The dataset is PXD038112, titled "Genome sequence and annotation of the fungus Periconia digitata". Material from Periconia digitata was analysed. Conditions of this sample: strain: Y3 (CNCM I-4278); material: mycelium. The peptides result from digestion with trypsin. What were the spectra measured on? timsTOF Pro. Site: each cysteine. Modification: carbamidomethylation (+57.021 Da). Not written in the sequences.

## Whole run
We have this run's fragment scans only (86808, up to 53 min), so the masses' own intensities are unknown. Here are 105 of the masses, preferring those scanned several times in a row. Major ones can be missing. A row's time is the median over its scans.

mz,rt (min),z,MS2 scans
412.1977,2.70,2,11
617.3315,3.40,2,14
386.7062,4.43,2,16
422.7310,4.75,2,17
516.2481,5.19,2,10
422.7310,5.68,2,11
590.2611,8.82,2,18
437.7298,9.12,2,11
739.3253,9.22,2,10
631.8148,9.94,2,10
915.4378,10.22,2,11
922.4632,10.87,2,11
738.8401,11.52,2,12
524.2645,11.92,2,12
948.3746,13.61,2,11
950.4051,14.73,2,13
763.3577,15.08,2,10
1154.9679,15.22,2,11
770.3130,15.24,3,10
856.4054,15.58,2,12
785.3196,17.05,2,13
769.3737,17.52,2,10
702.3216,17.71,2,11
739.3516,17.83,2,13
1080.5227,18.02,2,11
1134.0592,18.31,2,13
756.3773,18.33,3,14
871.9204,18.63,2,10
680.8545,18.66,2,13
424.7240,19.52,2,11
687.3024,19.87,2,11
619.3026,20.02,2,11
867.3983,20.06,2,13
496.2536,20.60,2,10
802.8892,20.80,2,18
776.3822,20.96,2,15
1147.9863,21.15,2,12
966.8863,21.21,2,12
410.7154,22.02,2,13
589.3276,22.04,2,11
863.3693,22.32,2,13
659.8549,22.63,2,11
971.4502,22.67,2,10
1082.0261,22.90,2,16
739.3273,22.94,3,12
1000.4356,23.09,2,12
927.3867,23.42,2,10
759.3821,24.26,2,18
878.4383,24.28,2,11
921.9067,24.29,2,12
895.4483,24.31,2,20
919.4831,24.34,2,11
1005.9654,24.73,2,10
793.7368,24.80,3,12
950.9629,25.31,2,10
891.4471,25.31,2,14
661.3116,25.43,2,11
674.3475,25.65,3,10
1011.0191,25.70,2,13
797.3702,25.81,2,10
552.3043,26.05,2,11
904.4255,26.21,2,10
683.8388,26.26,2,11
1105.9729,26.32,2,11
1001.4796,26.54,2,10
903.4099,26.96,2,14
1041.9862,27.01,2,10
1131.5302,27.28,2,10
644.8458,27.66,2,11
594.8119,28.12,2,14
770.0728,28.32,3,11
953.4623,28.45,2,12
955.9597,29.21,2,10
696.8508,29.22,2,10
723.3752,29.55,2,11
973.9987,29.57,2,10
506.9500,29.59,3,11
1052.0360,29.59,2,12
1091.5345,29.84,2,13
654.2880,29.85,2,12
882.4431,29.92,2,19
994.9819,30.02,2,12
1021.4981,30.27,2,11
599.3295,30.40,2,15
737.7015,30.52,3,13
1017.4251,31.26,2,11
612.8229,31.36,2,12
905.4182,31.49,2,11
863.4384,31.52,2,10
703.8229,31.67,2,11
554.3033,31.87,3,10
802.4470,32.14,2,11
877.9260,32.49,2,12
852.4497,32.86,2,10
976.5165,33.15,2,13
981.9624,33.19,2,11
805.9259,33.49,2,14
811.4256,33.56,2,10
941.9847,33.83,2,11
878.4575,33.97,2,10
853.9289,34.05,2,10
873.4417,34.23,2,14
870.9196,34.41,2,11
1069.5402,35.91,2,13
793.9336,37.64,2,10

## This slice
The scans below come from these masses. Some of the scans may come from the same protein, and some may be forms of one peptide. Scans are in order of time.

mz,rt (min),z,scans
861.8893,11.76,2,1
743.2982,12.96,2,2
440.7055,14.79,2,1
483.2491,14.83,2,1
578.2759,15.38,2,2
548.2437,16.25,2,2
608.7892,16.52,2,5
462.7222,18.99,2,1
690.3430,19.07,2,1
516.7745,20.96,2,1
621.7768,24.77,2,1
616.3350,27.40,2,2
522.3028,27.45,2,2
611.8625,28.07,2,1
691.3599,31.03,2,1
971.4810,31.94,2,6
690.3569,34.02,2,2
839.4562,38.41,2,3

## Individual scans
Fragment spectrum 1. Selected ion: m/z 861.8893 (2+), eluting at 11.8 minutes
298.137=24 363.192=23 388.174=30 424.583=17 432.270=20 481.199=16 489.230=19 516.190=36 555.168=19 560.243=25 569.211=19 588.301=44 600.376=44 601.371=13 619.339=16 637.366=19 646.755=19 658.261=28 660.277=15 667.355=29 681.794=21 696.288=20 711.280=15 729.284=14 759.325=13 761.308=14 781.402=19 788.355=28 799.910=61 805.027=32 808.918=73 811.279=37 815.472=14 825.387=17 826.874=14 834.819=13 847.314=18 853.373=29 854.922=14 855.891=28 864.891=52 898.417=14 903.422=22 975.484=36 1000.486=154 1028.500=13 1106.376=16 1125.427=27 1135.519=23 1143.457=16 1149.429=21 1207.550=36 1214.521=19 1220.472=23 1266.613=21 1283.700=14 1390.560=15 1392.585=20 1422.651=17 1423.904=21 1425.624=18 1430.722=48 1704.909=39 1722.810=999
Fragment matches: 600.376 y(6)+, 815.472 y(8)+ +NT, 975.484 y(9)+ +C, 1135.519 y(10)+ +C, 1422.651 y(13)+ +SEA, 1220.472 b(11)+, 1390.560 b(13)+ +AV, 1106.376 b(10)-NH3+, 853.373 precursor-NH3++
Proposed sequence: ATQSEACCNTPAVVSK, 90%
From: Dienelactone hydrolase domain-containing protein (PDIGIT_LOCUS12394, A0A9W4XPU4)

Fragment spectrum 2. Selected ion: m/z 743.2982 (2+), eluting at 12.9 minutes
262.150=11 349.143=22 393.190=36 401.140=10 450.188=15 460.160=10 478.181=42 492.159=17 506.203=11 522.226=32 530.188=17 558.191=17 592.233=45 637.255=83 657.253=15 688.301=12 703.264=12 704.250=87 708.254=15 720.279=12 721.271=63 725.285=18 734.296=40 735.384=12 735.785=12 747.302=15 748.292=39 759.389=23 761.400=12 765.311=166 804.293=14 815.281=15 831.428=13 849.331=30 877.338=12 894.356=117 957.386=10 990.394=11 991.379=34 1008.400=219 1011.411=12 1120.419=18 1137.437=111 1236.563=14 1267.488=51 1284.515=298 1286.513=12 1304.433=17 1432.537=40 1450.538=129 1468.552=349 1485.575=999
Fragment matches: 262.150 y(2)+ +SR, 393.190 y(3)+ +M, 522.226 y(4)+ +E, 637.255 y(5)+ +D, 765.311 y(6)+ +Q, 894.356 y(7)+ +E, 1008.400 y(8)+ +N, 1137.437 y(9)+ +E, 1284.515 y(10)+ +F, 349.143 b(3)+ +SNF, 478.181 b(4)+ +E, 592.233 b(5)+ +N, 721.271 b(6)+ +E, 849.331 b(7)+ +Q, 747.302 y(6)-H2O+, 748.292 y(6)-NH3+, 877.338 y(7)-NH3+, 990.394 y(8)-H2O+, 991.379 y(8)-NH3+, 1120.419 y(9)-NH3+, 1267.488 y(10)-NH3+, 703.264 b(6)-H2O+, 704.250 b(6)-NH3+, 734.296 precursor-H2O++, 1485.575 precursor+
Proposed sequence: SNFENEQDEMSR, 99%
From: VWFA domain-containing protein (PDIGIT_LOCUS14323, A0A9W4URR4)

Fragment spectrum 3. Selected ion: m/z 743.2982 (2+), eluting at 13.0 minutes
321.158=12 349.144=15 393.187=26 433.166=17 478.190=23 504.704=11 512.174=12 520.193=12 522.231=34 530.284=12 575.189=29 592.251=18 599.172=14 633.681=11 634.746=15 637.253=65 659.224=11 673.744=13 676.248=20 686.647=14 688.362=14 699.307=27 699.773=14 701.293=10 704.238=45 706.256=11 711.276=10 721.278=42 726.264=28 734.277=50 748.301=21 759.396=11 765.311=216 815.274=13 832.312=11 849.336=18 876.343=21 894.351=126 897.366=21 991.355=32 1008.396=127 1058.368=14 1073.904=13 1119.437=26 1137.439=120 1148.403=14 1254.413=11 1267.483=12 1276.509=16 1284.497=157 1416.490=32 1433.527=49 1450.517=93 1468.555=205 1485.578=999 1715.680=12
Same precursor as scan 2 and at about the same time. Recurring here: scan 2's y(3)+, y(4)+, y(5)+, y(6)+, y(7)+, y(8)+, y(9)+ and y(10)+.
Fragment matches: 393.187 y(3)+ +MSR, 522.231 y(4)+ +E, 637.253 y(5)+ +D, 765.311 y(6)+ +Q, 894.351 y(7)+ +E, 1008.396 y(8)+ +N, 504.704 y(8)++, 1137.439 y(9)+ +E, 1284.497 y(10)+ +F, 699.773 y(11)++ +N, 349.144 b(3)+ +SNF, 478.190 b(4)+ +E, 721.278 b(6)+ +NE, 849.336 b(7)+ +Q, 748.301 y(6)-NH3+, 876.343 y(7)-H2O+, 991.355 y(8)-NH3+, 1119.437 y(9)-H2O+, 1267.483 y(10)-NH3+, 704.238 b(6)-NH3+, 832.312 b(7)-NH3+, 321.158 a(3)+, 734.277 precursor-H2O++, 1485.578 precursor+
Proposed sequence: SNFENEQDEMSR, 99%
From: VWFA domain-containing protein (PDIGIT_LOCUS14323, A0A9W4URR4)

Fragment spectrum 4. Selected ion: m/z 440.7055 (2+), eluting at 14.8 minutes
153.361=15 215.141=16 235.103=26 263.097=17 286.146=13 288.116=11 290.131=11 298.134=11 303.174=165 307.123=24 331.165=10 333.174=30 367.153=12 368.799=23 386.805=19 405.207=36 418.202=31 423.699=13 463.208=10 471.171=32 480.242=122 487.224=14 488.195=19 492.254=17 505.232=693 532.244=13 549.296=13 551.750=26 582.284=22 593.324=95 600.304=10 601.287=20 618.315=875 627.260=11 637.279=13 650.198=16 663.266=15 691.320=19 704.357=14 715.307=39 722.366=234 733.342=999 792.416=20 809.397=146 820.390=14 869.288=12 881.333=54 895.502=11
Fragment matches: 303.174 y(2)+ +QR, 418.202 y(3)+ +D, 505.232 y(4)+ +S, 618.315 y(5)+ +I, 733.342 y(6)+ +D, 263.097 b(2)+ +FD, 286.146 y(2)-NH3+, 487.224 y(4)-H2O+, 600.304 y(5)-H2O+, 601.287 y(5)-NH3+, 235.103 a(2)+
Proposed sequence: FDISDQR, 99%
From: Serine/threonine-protein phosphatase 2A 56 kDa regulatory subunit (PDIGIT_LOCUS3075, A0A9W4U9C2)

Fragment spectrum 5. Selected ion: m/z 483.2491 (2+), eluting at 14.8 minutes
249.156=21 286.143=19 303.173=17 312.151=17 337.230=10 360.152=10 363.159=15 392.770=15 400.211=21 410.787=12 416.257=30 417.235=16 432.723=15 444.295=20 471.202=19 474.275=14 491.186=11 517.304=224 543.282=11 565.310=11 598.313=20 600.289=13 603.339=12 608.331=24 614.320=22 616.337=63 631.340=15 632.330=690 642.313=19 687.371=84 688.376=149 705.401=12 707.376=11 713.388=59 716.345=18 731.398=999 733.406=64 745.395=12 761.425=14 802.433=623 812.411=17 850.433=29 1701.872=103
Fragment matches: 303.173 y(2)+ +QR, 416.257 y(3)+ +L, 517.304 y(4)+ +T, 632.330 y(5)+ +D, 731.398 y(6)+ +V, 802.433 y(7)+ +A, 614.320 y(5)-H2O+, 713.388 y(6)-H2O+
Proposed sequence: YAVDTLQR, 99%
From: VWFA domain-containing protein (PDIGIT_LOCUS14323, A0A9W4URR4)

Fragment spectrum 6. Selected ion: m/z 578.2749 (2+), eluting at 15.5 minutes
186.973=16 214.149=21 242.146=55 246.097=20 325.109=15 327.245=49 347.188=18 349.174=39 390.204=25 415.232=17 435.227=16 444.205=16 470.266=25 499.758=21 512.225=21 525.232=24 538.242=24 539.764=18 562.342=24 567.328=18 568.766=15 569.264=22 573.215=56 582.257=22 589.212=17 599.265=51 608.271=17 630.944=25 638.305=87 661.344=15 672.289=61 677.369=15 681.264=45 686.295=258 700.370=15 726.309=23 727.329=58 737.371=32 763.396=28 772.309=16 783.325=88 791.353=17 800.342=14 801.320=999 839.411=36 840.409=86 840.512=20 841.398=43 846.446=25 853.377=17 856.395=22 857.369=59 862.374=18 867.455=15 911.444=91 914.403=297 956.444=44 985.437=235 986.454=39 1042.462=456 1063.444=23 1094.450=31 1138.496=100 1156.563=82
Fragment matches: 349.174 y(3)+ +DSK, 512.225 y(4)+ +Y, 599.265 y(5)+ +S, 686.295 y(6)+ +S, 801.320 y(7)+ +D, 914.403 y(8)+ +I, 985.437 y(9)+ +A, 1042.462 y(10)+ +G, 242.146 b(3)+ +LGA, 470.266 b(5)+ +ID, 783.325 y(7)-H2O+, 569.264 precursor-H2O++
Proposed sequence: LGAIDSSYDSK, 99%
From: VWFA domain-containing protein (PDIGIT_LOCUS14323, A0A9W4URR4)

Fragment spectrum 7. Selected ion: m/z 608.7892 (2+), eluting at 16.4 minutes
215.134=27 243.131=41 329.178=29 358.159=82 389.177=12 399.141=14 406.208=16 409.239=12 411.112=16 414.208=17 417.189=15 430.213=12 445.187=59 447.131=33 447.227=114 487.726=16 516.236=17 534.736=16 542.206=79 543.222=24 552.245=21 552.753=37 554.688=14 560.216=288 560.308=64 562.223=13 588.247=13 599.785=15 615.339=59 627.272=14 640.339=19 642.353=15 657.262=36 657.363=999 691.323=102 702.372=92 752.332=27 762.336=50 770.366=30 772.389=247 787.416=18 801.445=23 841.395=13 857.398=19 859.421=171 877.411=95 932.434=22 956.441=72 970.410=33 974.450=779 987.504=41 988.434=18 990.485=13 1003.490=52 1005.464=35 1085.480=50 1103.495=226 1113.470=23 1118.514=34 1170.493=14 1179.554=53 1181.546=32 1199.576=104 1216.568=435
Fragment matches: 447.227 y(4)+, 560.308 y(5)+ +L, 657.363 y(6)+ +P, 772.389 y(7)+ +D, 859.421 y(8)+ +S, 430.213 y(8)++, 974.450 y(9)+ +D, 487.726 y(9)++, 1103.495 y(10)+ +E, 552.245 y(10)++, 243.131 b(2)+ +LE, 358.159 b(3)+ +D, 445.187 b(4)+ +S, 560.216 b(5)+ +D, 657.262 b(6)+ +P, 770.366 b(7)+ +L, 857.398 b(8)+ +S, 640.339 y(6)-NH3+, 841.395 y(8)-H2O+, 956.441 y(9)-H2O+, 1085.480 y(10)-H2O+, 542.206 b(5)-H2O+, 752.332 b(7)-H2O+, 215.134 a(2)+, 599.785 precursor-H2O++, 1216.568 precursor+, 329.178 internal LSQ, 447.131 internal EDSD
Proposed sequence: LEDSDPLSQGR, 99%
From: Serine/threonine-protein phosphatase 2A 56 kDa regulatory subunit (PDIGIT_LOCUS3075, A0A9W4U9C2)

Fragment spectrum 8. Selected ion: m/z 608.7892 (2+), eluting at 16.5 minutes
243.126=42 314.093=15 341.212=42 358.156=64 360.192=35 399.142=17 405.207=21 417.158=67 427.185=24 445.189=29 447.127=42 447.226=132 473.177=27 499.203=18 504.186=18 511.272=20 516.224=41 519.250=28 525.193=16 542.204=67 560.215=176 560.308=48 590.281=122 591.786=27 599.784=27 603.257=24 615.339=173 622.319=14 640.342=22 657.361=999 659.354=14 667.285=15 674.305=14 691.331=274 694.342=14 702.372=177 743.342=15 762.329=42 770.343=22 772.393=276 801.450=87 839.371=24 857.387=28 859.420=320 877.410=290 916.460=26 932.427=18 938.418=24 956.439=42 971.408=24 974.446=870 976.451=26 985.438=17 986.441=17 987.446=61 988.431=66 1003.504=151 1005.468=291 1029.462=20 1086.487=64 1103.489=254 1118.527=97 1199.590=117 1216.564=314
The same precursor as scan 7 and at about the same time. Recurring here: scan 7's b(8)+, y(4)+, y(5)+, y(6)+, y(7)+, y(8)+, y(9)+ and y(10)+.
Fragment matches: 360.192 y(3)+ +QGR, 447.226 y(4)+ +S, 560.308 y(5)+ +L, 657.361 y(6)+ +P, 772.393 y(7)+ +D, 859.420 y(8)+ +S, 974.446 y(9)+ +D, 1103.489 y(10)+ +E, 358.156 b(3)+ +LED, 445.189 b(4)+ +S, 560.215 b(5)+ +D, 770.343 b(7)+ +PL, 857.387 b(8)+ +S, 985.438 b(9)+ +Q, 640.342 y(6)-NH3+, 956.439 y(9)-H2O+, 427.185 b(4)-H2O+, 542.204 b(5)-H2O+, 839.371 b(8)-H2O+, 599.784 precursor-H2O++, 1216.564 precursor+, 986.441 b(9)+ iso1
Proposed sequence: LEDSDPLSQGR, 99%
From: Serine/threonine-protein phosphatase 2A 56 kDa regulatory subunit (PDIGIT_LOCUS3075, A0A9W4U9C2)

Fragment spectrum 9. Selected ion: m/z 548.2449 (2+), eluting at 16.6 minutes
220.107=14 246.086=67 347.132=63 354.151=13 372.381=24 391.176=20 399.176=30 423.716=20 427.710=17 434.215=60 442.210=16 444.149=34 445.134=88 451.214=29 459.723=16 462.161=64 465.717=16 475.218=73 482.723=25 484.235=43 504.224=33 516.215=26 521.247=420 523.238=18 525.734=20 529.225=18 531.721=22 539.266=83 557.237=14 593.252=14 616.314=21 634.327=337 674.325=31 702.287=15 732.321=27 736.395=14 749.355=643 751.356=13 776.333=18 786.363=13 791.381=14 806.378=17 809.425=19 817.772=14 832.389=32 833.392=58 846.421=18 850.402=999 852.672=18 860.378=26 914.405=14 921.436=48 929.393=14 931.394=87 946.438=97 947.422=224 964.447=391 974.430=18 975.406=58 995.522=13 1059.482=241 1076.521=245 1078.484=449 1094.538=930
Fragment matches: 434.215 y(3)+ +QMR, 521.247 y(4)+ +S, 634.327 y(5)+ +L, 749.355 y(6)+ +D, 850.402 y(7)+ +T, 964.447 y(8)+ +N, 482.723 y(8)++, 246.086 b(2)+ +MN, 347.132 b(3)+ +T, 462.161 b(4)+ +D, 504.224 y(4)-NH3+, 616.314 y(5)-H2O+, 732.321 y(6)-NH3+, 832.389 y(7)-H2O+, 946.438 y(8)-H2O+, 947.422 y(8)-NH3+, 444.149 b(4)-H2O+, 445.134 b(4)-NH3+, 557.237 b(5)-H2O+
Proposed sequence: MNTDLSQMR, 99%
From: VWFA domain-containing protein (PDIGIT_LOCUS14323, A0A9W4URR4)

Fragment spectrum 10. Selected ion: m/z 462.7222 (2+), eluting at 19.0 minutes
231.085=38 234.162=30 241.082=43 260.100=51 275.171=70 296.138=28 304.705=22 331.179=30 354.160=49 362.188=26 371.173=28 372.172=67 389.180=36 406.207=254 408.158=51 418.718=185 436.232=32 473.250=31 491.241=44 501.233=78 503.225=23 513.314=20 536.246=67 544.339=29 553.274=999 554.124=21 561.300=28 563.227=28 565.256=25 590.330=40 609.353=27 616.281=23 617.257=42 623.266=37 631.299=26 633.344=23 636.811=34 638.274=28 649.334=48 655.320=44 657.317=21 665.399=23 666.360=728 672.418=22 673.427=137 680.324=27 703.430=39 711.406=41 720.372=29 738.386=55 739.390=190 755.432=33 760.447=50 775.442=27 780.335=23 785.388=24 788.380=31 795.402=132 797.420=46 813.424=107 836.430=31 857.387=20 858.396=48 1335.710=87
Fragment matches: 275.171 y(2)+ +QK, 406.207 y(3)+ +M, 553.274 y(4)+ +F, 666.360 y(5)+ +L, 795.402 y(6)+ +E, 372.172 b(3)+ +EEL, 389.180 y(3)-NH3+, 536.246 y(4)-NH3+, 649.334 y(5)-NH3+, 241.082 b(2)-H2O+, 354.160 b(3)-H2O+, 501.233 b(4)-H2O+
Proposed sequence: EELFMQK, 99%
From: Serine/threonine-protein phosphatase 2A 56 kDa regulatory subunit (PDIGIT_LOCUS3075, A0A9W4U9C2)

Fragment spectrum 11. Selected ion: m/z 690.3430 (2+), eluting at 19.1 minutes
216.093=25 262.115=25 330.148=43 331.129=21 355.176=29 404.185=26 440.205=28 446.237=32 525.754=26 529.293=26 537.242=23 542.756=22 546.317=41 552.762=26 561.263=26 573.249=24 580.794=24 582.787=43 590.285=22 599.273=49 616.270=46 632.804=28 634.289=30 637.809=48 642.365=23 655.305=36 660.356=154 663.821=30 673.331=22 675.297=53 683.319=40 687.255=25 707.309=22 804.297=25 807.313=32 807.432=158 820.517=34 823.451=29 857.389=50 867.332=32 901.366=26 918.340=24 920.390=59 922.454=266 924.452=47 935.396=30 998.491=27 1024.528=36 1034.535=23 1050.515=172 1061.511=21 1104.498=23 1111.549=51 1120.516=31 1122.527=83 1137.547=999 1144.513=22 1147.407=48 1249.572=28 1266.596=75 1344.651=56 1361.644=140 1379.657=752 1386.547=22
Fragment matches: 546.317 y(5)+, 660.356 y(6)+ +N, 807.432 y(7)+ +F, 922.454 y(8)+ +D, 1050.515 y(9)+ +Q, 525.754 y(9)++, 1137.547 y(10)+ +S, 1266.596 y(11)+ +E, 573.249 b(5)+, 935.396 b(8)+ +FNT, 529.293 y(5)-NH3+, 642.365 y(6)-H2O+, 1120.516 y(10)-NH3+, 1249.572 y(11)-NH3+, 440.205 b(4)-H2O+, 1144.513 b(10)-H2O+, 262.115 internal FN
Proposed sequence: IESQDFNTNIAK, 99%
From: Serine/threonine-protein phosphatase 2A 56 kDa regulatory subunit (PDIGIT_LOCUS3075, A0A9W4U9C2)

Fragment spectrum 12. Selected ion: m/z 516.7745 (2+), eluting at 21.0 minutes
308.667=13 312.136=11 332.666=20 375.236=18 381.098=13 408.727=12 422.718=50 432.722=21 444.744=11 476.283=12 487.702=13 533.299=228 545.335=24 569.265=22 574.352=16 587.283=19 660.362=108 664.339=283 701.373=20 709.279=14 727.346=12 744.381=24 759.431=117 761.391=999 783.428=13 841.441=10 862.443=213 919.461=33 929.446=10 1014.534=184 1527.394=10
Fragment matches: 375.236 y(3)+ +SLR, 476.283 y(4)+ +T, 533.299 y(5)+ +G, 664.339 y(6)+ +M, 761.391 y(7)+ +P, 862.443 y(8)+ +T, 744.381 y(7)-NH3+, 422.718 y(8)-H2O++, 727.346 b(8)-H2O+, 587.283 internal PMGTSL
Proposed sequence: GLTPMGTSLR, 99%
From: VWFA domain-containing protein (PDIGIT_LOCUS14323, A0A9W4URR4)

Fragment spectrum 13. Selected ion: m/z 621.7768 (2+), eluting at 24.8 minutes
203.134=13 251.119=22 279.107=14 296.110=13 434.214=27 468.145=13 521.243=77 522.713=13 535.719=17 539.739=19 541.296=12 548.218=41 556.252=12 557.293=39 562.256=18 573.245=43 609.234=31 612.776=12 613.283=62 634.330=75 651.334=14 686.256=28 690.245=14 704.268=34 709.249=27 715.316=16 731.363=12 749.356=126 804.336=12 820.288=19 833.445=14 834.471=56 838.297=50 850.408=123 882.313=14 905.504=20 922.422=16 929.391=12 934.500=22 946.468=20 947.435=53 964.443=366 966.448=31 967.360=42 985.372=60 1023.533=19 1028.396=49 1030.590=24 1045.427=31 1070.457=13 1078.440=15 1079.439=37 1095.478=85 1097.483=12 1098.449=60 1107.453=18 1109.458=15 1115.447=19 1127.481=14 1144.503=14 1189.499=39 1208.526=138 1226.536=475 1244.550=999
Against scan 9, this peptide measures about 147.06 Da heavier. Shared peaks include scan 9's y(3)+, y(4)+, y(5)+, y(6)+, y(7)+ and y(8)+. Shifted by that mass: scan 9's b(4)+ to 609.234 (b(5)+ here).
Fragment matches: 434.214 y(3)+ +QMR, 521.243 y(4)+ +S, 634.330 y(5)+ +L, 749.356 y(6)+ +D, 850.408 y(7)+ +T, 964.443 y(8)+ +N, 1095.478 y(9)+ +M, 609.234 b(5)+, 947.435 y(8)-NH3+, 1078.440 y(9)-NH3+, 539.739 y(9)-NH3++, 251.119 a(2)+, 612.776 precursor-H2O++
Proposed sequence: FMNTDLSQMR, 99%
From: VWFA domain-containing protein (PDIGIT_LOCUS14323, A0A9W4URR4)

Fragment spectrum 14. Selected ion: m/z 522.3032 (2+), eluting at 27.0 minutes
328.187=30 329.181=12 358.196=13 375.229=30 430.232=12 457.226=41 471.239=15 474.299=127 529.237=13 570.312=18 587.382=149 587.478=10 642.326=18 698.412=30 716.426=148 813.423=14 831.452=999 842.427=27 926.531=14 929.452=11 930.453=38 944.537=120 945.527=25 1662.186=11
Fragment matches: 375.229 y(3)+ +LSR, 474.299 y(4)+ +V, 587.382 y(5)+ +I, 716.426 y(6)+ +E, 831.452 y(7)+ +D, 944.537 y(8)+ +I, 328.187 b(3)+ +VID, 457.226 b(4)+ +E, 570.312 b(5)+ +I, 698.412 y(6)-H2O+, 926.531 y(8)-H2O+, 471.239 internal IDEI
Proposed sequence: VIDEIVLSR, 99%
From: VWFA domain-containing protein (PDIGIT_LOCUS14323, A0A9W4URR4)

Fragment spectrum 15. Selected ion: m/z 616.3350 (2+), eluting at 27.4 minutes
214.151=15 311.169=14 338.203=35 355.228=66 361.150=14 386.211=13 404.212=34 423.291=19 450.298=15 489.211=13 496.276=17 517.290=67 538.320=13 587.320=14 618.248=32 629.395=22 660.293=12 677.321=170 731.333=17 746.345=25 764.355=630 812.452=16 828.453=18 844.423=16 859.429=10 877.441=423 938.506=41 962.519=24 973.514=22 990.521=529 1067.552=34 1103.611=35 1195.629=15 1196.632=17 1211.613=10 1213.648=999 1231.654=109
Fragment matches: 404.212 y(3)+ +QEK, 517.290 y(4)+ +I, 677.321 y(5)+ +C, 764.355 y(6)+ +S, 877.441 y(7)+ +L, 990.521 y(8)+ +L, 1103.611 y(9)+ +L, 355.228 b(3)+ +QLL, 828.453 b(7)+, 660.293 y(5)-NH3+, 746.345 y(6)-H2O+, 859.429 y(7)-H2O+, 973.514 y(8)-NH3+, 338.203 b(3)-NH3+, 450.298 b(4)-H2O+, 538.320 b(5)-NH3+, 938.506 b(8)-H2O+, 1067.552 b(9)-H2O+, 214.151 a(2)+, 1231.654 precursor+, 361.150 internal LSC, 489.211 internal SCIQ
Proposed sequence: QLLLSCIQEK, 99%
From: VWFA domain-containing protein (PDIGIT_LOCUS14323, A0A9W4URR4)

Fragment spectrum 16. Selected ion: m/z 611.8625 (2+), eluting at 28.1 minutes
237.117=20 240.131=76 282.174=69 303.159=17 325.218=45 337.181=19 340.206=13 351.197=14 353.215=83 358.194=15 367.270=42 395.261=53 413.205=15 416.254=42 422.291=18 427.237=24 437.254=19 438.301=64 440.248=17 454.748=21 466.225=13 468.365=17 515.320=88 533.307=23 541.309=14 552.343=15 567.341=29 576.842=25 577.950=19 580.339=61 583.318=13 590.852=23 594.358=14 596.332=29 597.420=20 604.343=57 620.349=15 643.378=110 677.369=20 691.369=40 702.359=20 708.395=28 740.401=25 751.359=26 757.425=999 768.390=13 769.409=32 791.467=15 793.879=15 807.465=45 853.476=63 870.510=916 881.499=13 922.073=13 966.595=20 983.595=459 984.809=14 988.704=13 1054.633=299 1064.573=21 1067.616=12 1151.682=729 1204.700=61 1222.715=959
Fragment matches: 416.254 y(3)+ +IQR, 515.320 y(4)+ +V, 643.378 y(5)+ +Q, 757.425 y(6)+ +N, 870.510 y(7)+ +I, 983.595 y(8)+ +L, 1054.633 y(9)+ +A, 1151.682 y(10)+ +P, 240.131 b(3)+ +APA, 353.215 b(4)+ +L, 580.339 b(6)+ +IN, 708.395 b(7)+ +Q, 807.465 b(8)+ +V, 740.401 y(6)-NH3+, 853.476 y(7)-NH3+, 427.237 y(7)-NH3++, 691.369 b(7)-NH3+, 325.218 a(4)+, 552.343 a(6)+, 1222.715 precursor+, 395.261 internal PALI
Proposed sequence: APALINQVIQR, 99%
From: VWFA domain-containing protein (PDIGIT_LOCUS14323, A0A9W4URR4)

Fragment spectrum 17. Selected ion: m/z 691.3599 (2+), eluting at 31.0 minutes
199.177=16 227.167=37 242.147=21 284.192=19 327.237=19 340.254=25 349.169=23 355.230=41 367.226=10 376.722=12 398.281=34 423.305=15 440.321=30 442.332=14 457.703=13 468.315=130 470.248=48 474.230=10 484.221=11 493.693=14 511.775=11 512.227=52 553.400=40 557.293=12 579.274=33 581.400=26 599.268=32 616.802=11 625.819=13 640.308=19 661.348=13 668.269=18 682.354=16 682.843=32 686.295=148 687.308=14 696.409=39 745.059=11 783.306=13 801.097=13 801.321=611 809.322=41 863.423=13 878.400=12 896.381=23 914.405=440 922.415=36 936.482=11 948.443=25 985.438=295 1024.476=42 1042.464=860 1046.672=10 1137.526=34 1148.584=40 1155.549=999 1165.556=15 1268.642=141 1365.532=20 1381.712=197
Against scan 6, the neutral mass is about 226.17 Da heavier. The peaks in common include scan 6's y(3)+, y(4)+, y(5)+, y(6)+, y(7)+, y(8)+, y(9)+ and y(10)+. Shifted by that mass: scan 6's b(3)+ to 468.315 (b(5)+ here).
Fragment matches: 349.169 y(3)+ +DSK, 512.227 y(4)+ +Y, 599.268 y(5)+ +S, 686.295 y(6)+ +S, 801.321 y(7)+ +D, 914.405 y(8)+ +I, 457.703 y(8)++, 985.438 y(9)+ +A, 1042.464 y(10)+ +G, 1155.549 y(11)+ +L, 1268.642 y(12)+ +L, 340.254 b(3)+ +LLL, 468.315 b(5)+ +GA, 581.400 b(6)+ +I, 1148.584 b(11)+, 783.306 y(7)-H2O+, 896.381 y(8)-H2O+, 484.221 y(9)-H2O++, 1137.526 y(11)-H2O+, 625.819 y(12)-H2O++, 199.177 a(2)+, 440.321 a(5)+, 553.400 a(6)+, 682.354 precursor-H2O++, 682.843 precursor-NH3++, 1381.712 precursor+, 242.147 internal LGA, 355.230 internal LLGA
Proposed sequence: LLLGAIDSSYDSK, 99%
From: VWFA domain-containing protein (PDIGIT_LOCUS14323, A0A9W4URR4)

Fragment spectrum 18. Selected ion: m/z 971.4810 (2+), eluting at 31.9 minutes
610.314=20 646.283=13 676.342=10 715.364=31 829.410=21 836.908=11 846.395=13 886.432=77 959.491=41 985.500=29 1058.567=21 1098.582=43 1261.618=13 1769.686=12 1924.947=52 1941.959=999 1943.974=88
Fragment matches: 676.342 y(5)+, 1261.618 y(10)+, 610.314 b(6)+, 1941.959 precursor+
Proposed sequence: PLQDGVASEQQIEQIMR, 60%
From: VWFA domain-containing protein (PDIGIT_LOCUS14323, A0A9W4URR4), if the peptide is right

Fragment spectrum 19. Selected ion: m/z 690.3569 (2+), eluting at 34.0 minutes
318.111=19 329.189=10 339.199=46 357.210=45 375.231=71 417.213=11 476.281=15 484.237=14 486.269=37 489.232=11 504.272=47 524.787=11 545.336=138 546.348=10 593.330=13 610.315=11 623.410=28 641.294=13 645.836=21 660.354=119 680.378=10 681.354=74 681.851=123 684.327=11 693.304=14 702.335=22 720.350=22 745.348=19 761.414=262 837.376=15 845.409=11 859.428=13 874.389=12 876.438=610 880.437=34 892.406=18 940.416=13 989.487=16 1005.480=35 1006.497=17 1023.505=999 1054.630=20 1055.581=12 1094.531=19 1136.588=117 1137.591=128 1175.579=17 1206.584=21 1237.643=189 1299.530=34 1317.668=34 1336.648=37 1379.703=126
Fragment matches: 375.231 y(3)+ +SLR, 545.336 y(5)+ +GI, 660.354 y(6)+ +D, 761.414 y(7)+ +T, 876.438 y(8)+ +D, 1023.505 y(9)+ +F, 1136.588 y(10)+ +L, 1237.643 y(11)+ +T, 357.210 b(4)+, 504.272 b(5)+ +F, 720.350 b(7)+ +DT, 892.406 b(9)+ +DG, 1005.480 b(10)+ +I, 610.315 y(11)-H2O++, 645.836 y(12)-H2O++, 339.199 b(4)-H2O+, 486.269 b(5)-H2O+, 702.335 b(7)-H2O+, 874.389 b(9)-H2O+, 476.281 a(5)+, 681.354 precursor-H2O++, 681.851 precursor-NH3++, 1379.703 precursor+, 1137.591 y(10)+ iso1
Proposed sequence: AATLFDTDGISLR, 99%
From: VWFA domain-containing protein (PDIGIT_LOCUS14323, A0A9W4URR4)

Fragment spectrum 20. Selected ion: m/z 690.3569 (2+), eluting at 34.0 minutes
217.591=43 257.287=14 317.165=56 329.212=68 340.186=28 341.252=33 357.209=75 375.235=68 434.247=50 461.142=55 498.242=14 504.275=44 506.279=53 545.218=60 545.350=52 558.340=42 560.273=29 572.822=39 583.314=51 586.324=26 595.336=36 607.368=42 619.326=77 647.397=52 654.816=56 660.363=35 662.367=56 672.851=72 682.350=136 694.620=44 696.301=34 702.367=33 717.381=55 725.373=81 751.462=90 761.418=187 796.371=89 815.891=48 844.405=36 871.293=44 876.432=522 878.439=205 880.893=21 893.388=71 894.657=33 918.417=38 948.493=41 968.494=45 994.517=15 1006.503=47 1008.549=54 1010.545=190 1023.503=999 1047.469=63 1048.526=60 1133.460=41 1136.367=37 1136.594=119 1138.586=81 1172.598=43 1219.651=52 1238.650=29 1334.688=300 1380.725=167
Same precursor as scan 19 and at about the same time. Shared peaks include scan 19's b(4)+, b(5)+, y(3)+, y(6)+, y(7)+, y(8)+, y(9)+ and y(10)+.
Fragment matches: 375.235 y(3)+ +SLR, 545.350 y(5)+ +GI, 660.363 y(6)+ +D, 761.418 y(7)+ +T, 876.432 y(8)+ +D, 1023.503 y(9)+ +F, 1136.594 y(10)+ +L, 619.326 y(11)++ +T, 357.209 b(4)+, 504.275 b(5)+ +F, 1006.503 y(9)-NH3+, 1219.651 y(11)-H2O+
Proposed sequence: AATLFDTDGISLR, 99%
From: VWFA domain-containing protein (PDIGIT_LOCUS14323, A0A9W4URR4)

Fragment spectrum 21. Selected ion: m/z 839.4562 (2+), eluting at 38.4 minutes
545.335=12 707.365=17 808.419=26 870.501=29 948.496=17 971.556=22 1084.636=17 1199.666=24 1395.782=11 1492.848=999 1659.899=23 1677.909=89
Fragment matches: 545.335 y(4)+, 870.501 y(7)+ +PDL, 971.556 y(8)+ +T, 1084.636 y(9)+ +L, 1199.666 y(10)+ +D, 1395.782 y(12)+ +PV, 1492.848 y(13)+ +P, 707.365 b(7)+, 808.419 b(8)+ +T, 1677.909 precursor+
Proposed sequence: ANPPVDLTPDLWIVK, 99%
From: VWFA domain-containing protein (PDIGIT_LOCUS14323, A0A9W4URR4)

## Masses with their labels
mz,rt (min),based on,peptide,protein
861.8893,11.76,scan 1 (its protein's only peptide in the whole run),ATQSEACCNTPAVVSK,Dienelactone hydrolase domain-containing protein (A0A9W4XPU4) (rests on one peptide)
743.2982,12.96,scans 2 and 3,SNFENEQDEMSR,VWFA domain-containing protein (A0A9W4URR4)
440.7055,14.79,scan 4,FDISDQR,Serine/threonine-protein phosphatase 2A 56 kDa regulatory subunit (A0A9W4U9C2)
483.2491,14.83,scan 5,YAVDTLQR,VWFA domain-containing protein (A0A9W4URR4)
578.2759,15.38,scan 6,LGAIDSSYDSK,VWFA domain-containing protein (A0A9W4URR4)
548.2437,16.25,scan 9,MNTDLSQMR,VWFA domain-containing protein (A0A9W4URR4)
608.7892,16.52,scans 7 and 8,LEDSDPLSQGR,Serine/threonine-protein phosphatase 2A 56 kDa regulatory subunit (A0A9W4U9C2)
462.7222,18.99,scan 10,EELFMQK,Serine/threonine-protein phosphatase 2A 56 kDa regulatory subunit (A0A9W4U9C2)
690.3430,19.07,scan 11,IESQDFNTNIAK,Serine/threonine-protein phosphatase 2A 56 kDa regulatory subunit (A0A9W4U9C2)
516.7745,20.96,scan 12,GLTPMGTSLR,VWFA domain-containing protein (A0A9W4URR4)
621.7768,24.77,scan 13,FMNTDLSQMR,VWFA domain-containing protein (A0A9W4URR4)
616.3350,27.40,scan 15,QLLLSCIQEK,VWFA domain-containing protein (A0A9W4URR4)
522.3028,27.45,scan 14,VIDEIVLSR,VWFA domain-containing protein (A0A9W4URR4)
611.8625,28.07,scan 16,APALINQVIQR,VWFA domain-containing protein (A0A9W4URR4)
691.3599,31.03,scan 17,LLLGAIDSSYDSK,VWFA domain-containing protein (A0A9W4URR4)
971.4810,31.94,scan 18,PLQDGVASEQQIEQIMR (uncertain),"VWFA domain-containing protein (A0A9W4URR4), if the peptide is right"
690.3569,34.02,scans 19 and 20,AATLFDTDGISLR,VWFA domain-containing protein (A0A9W4URR4)
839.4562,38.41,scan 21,ANPPVDLTPDLWIVK,VWFA domain-containing protein (A0A9W4URR4)

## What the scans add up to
- Scans 2, 3, 5, 6, 9, 12, 13, 14, 15, 16, 17, 19, 20 and 21: 12 peptides of VWFA domain-containing protein (PDIGIT_LOCUS14323, A0A9W4URR4). These scans cover residues 234-243, 263-273, 324-346, 374-383, 386-394, 428-435 and 478-517 of its 622 residues. Scan 18 may belong here too.
- Scans 4, 7, 8, 10 and 11: 4 peptides of Serine/threonine-protein phosphatase 2A 56 kDa regulatory subunit (PDIGIT_LOCUS3075, A0A9W4U9C2). These scans cover residues 183-189, 208-214, 313-324 and 628-638 of its 721 residues.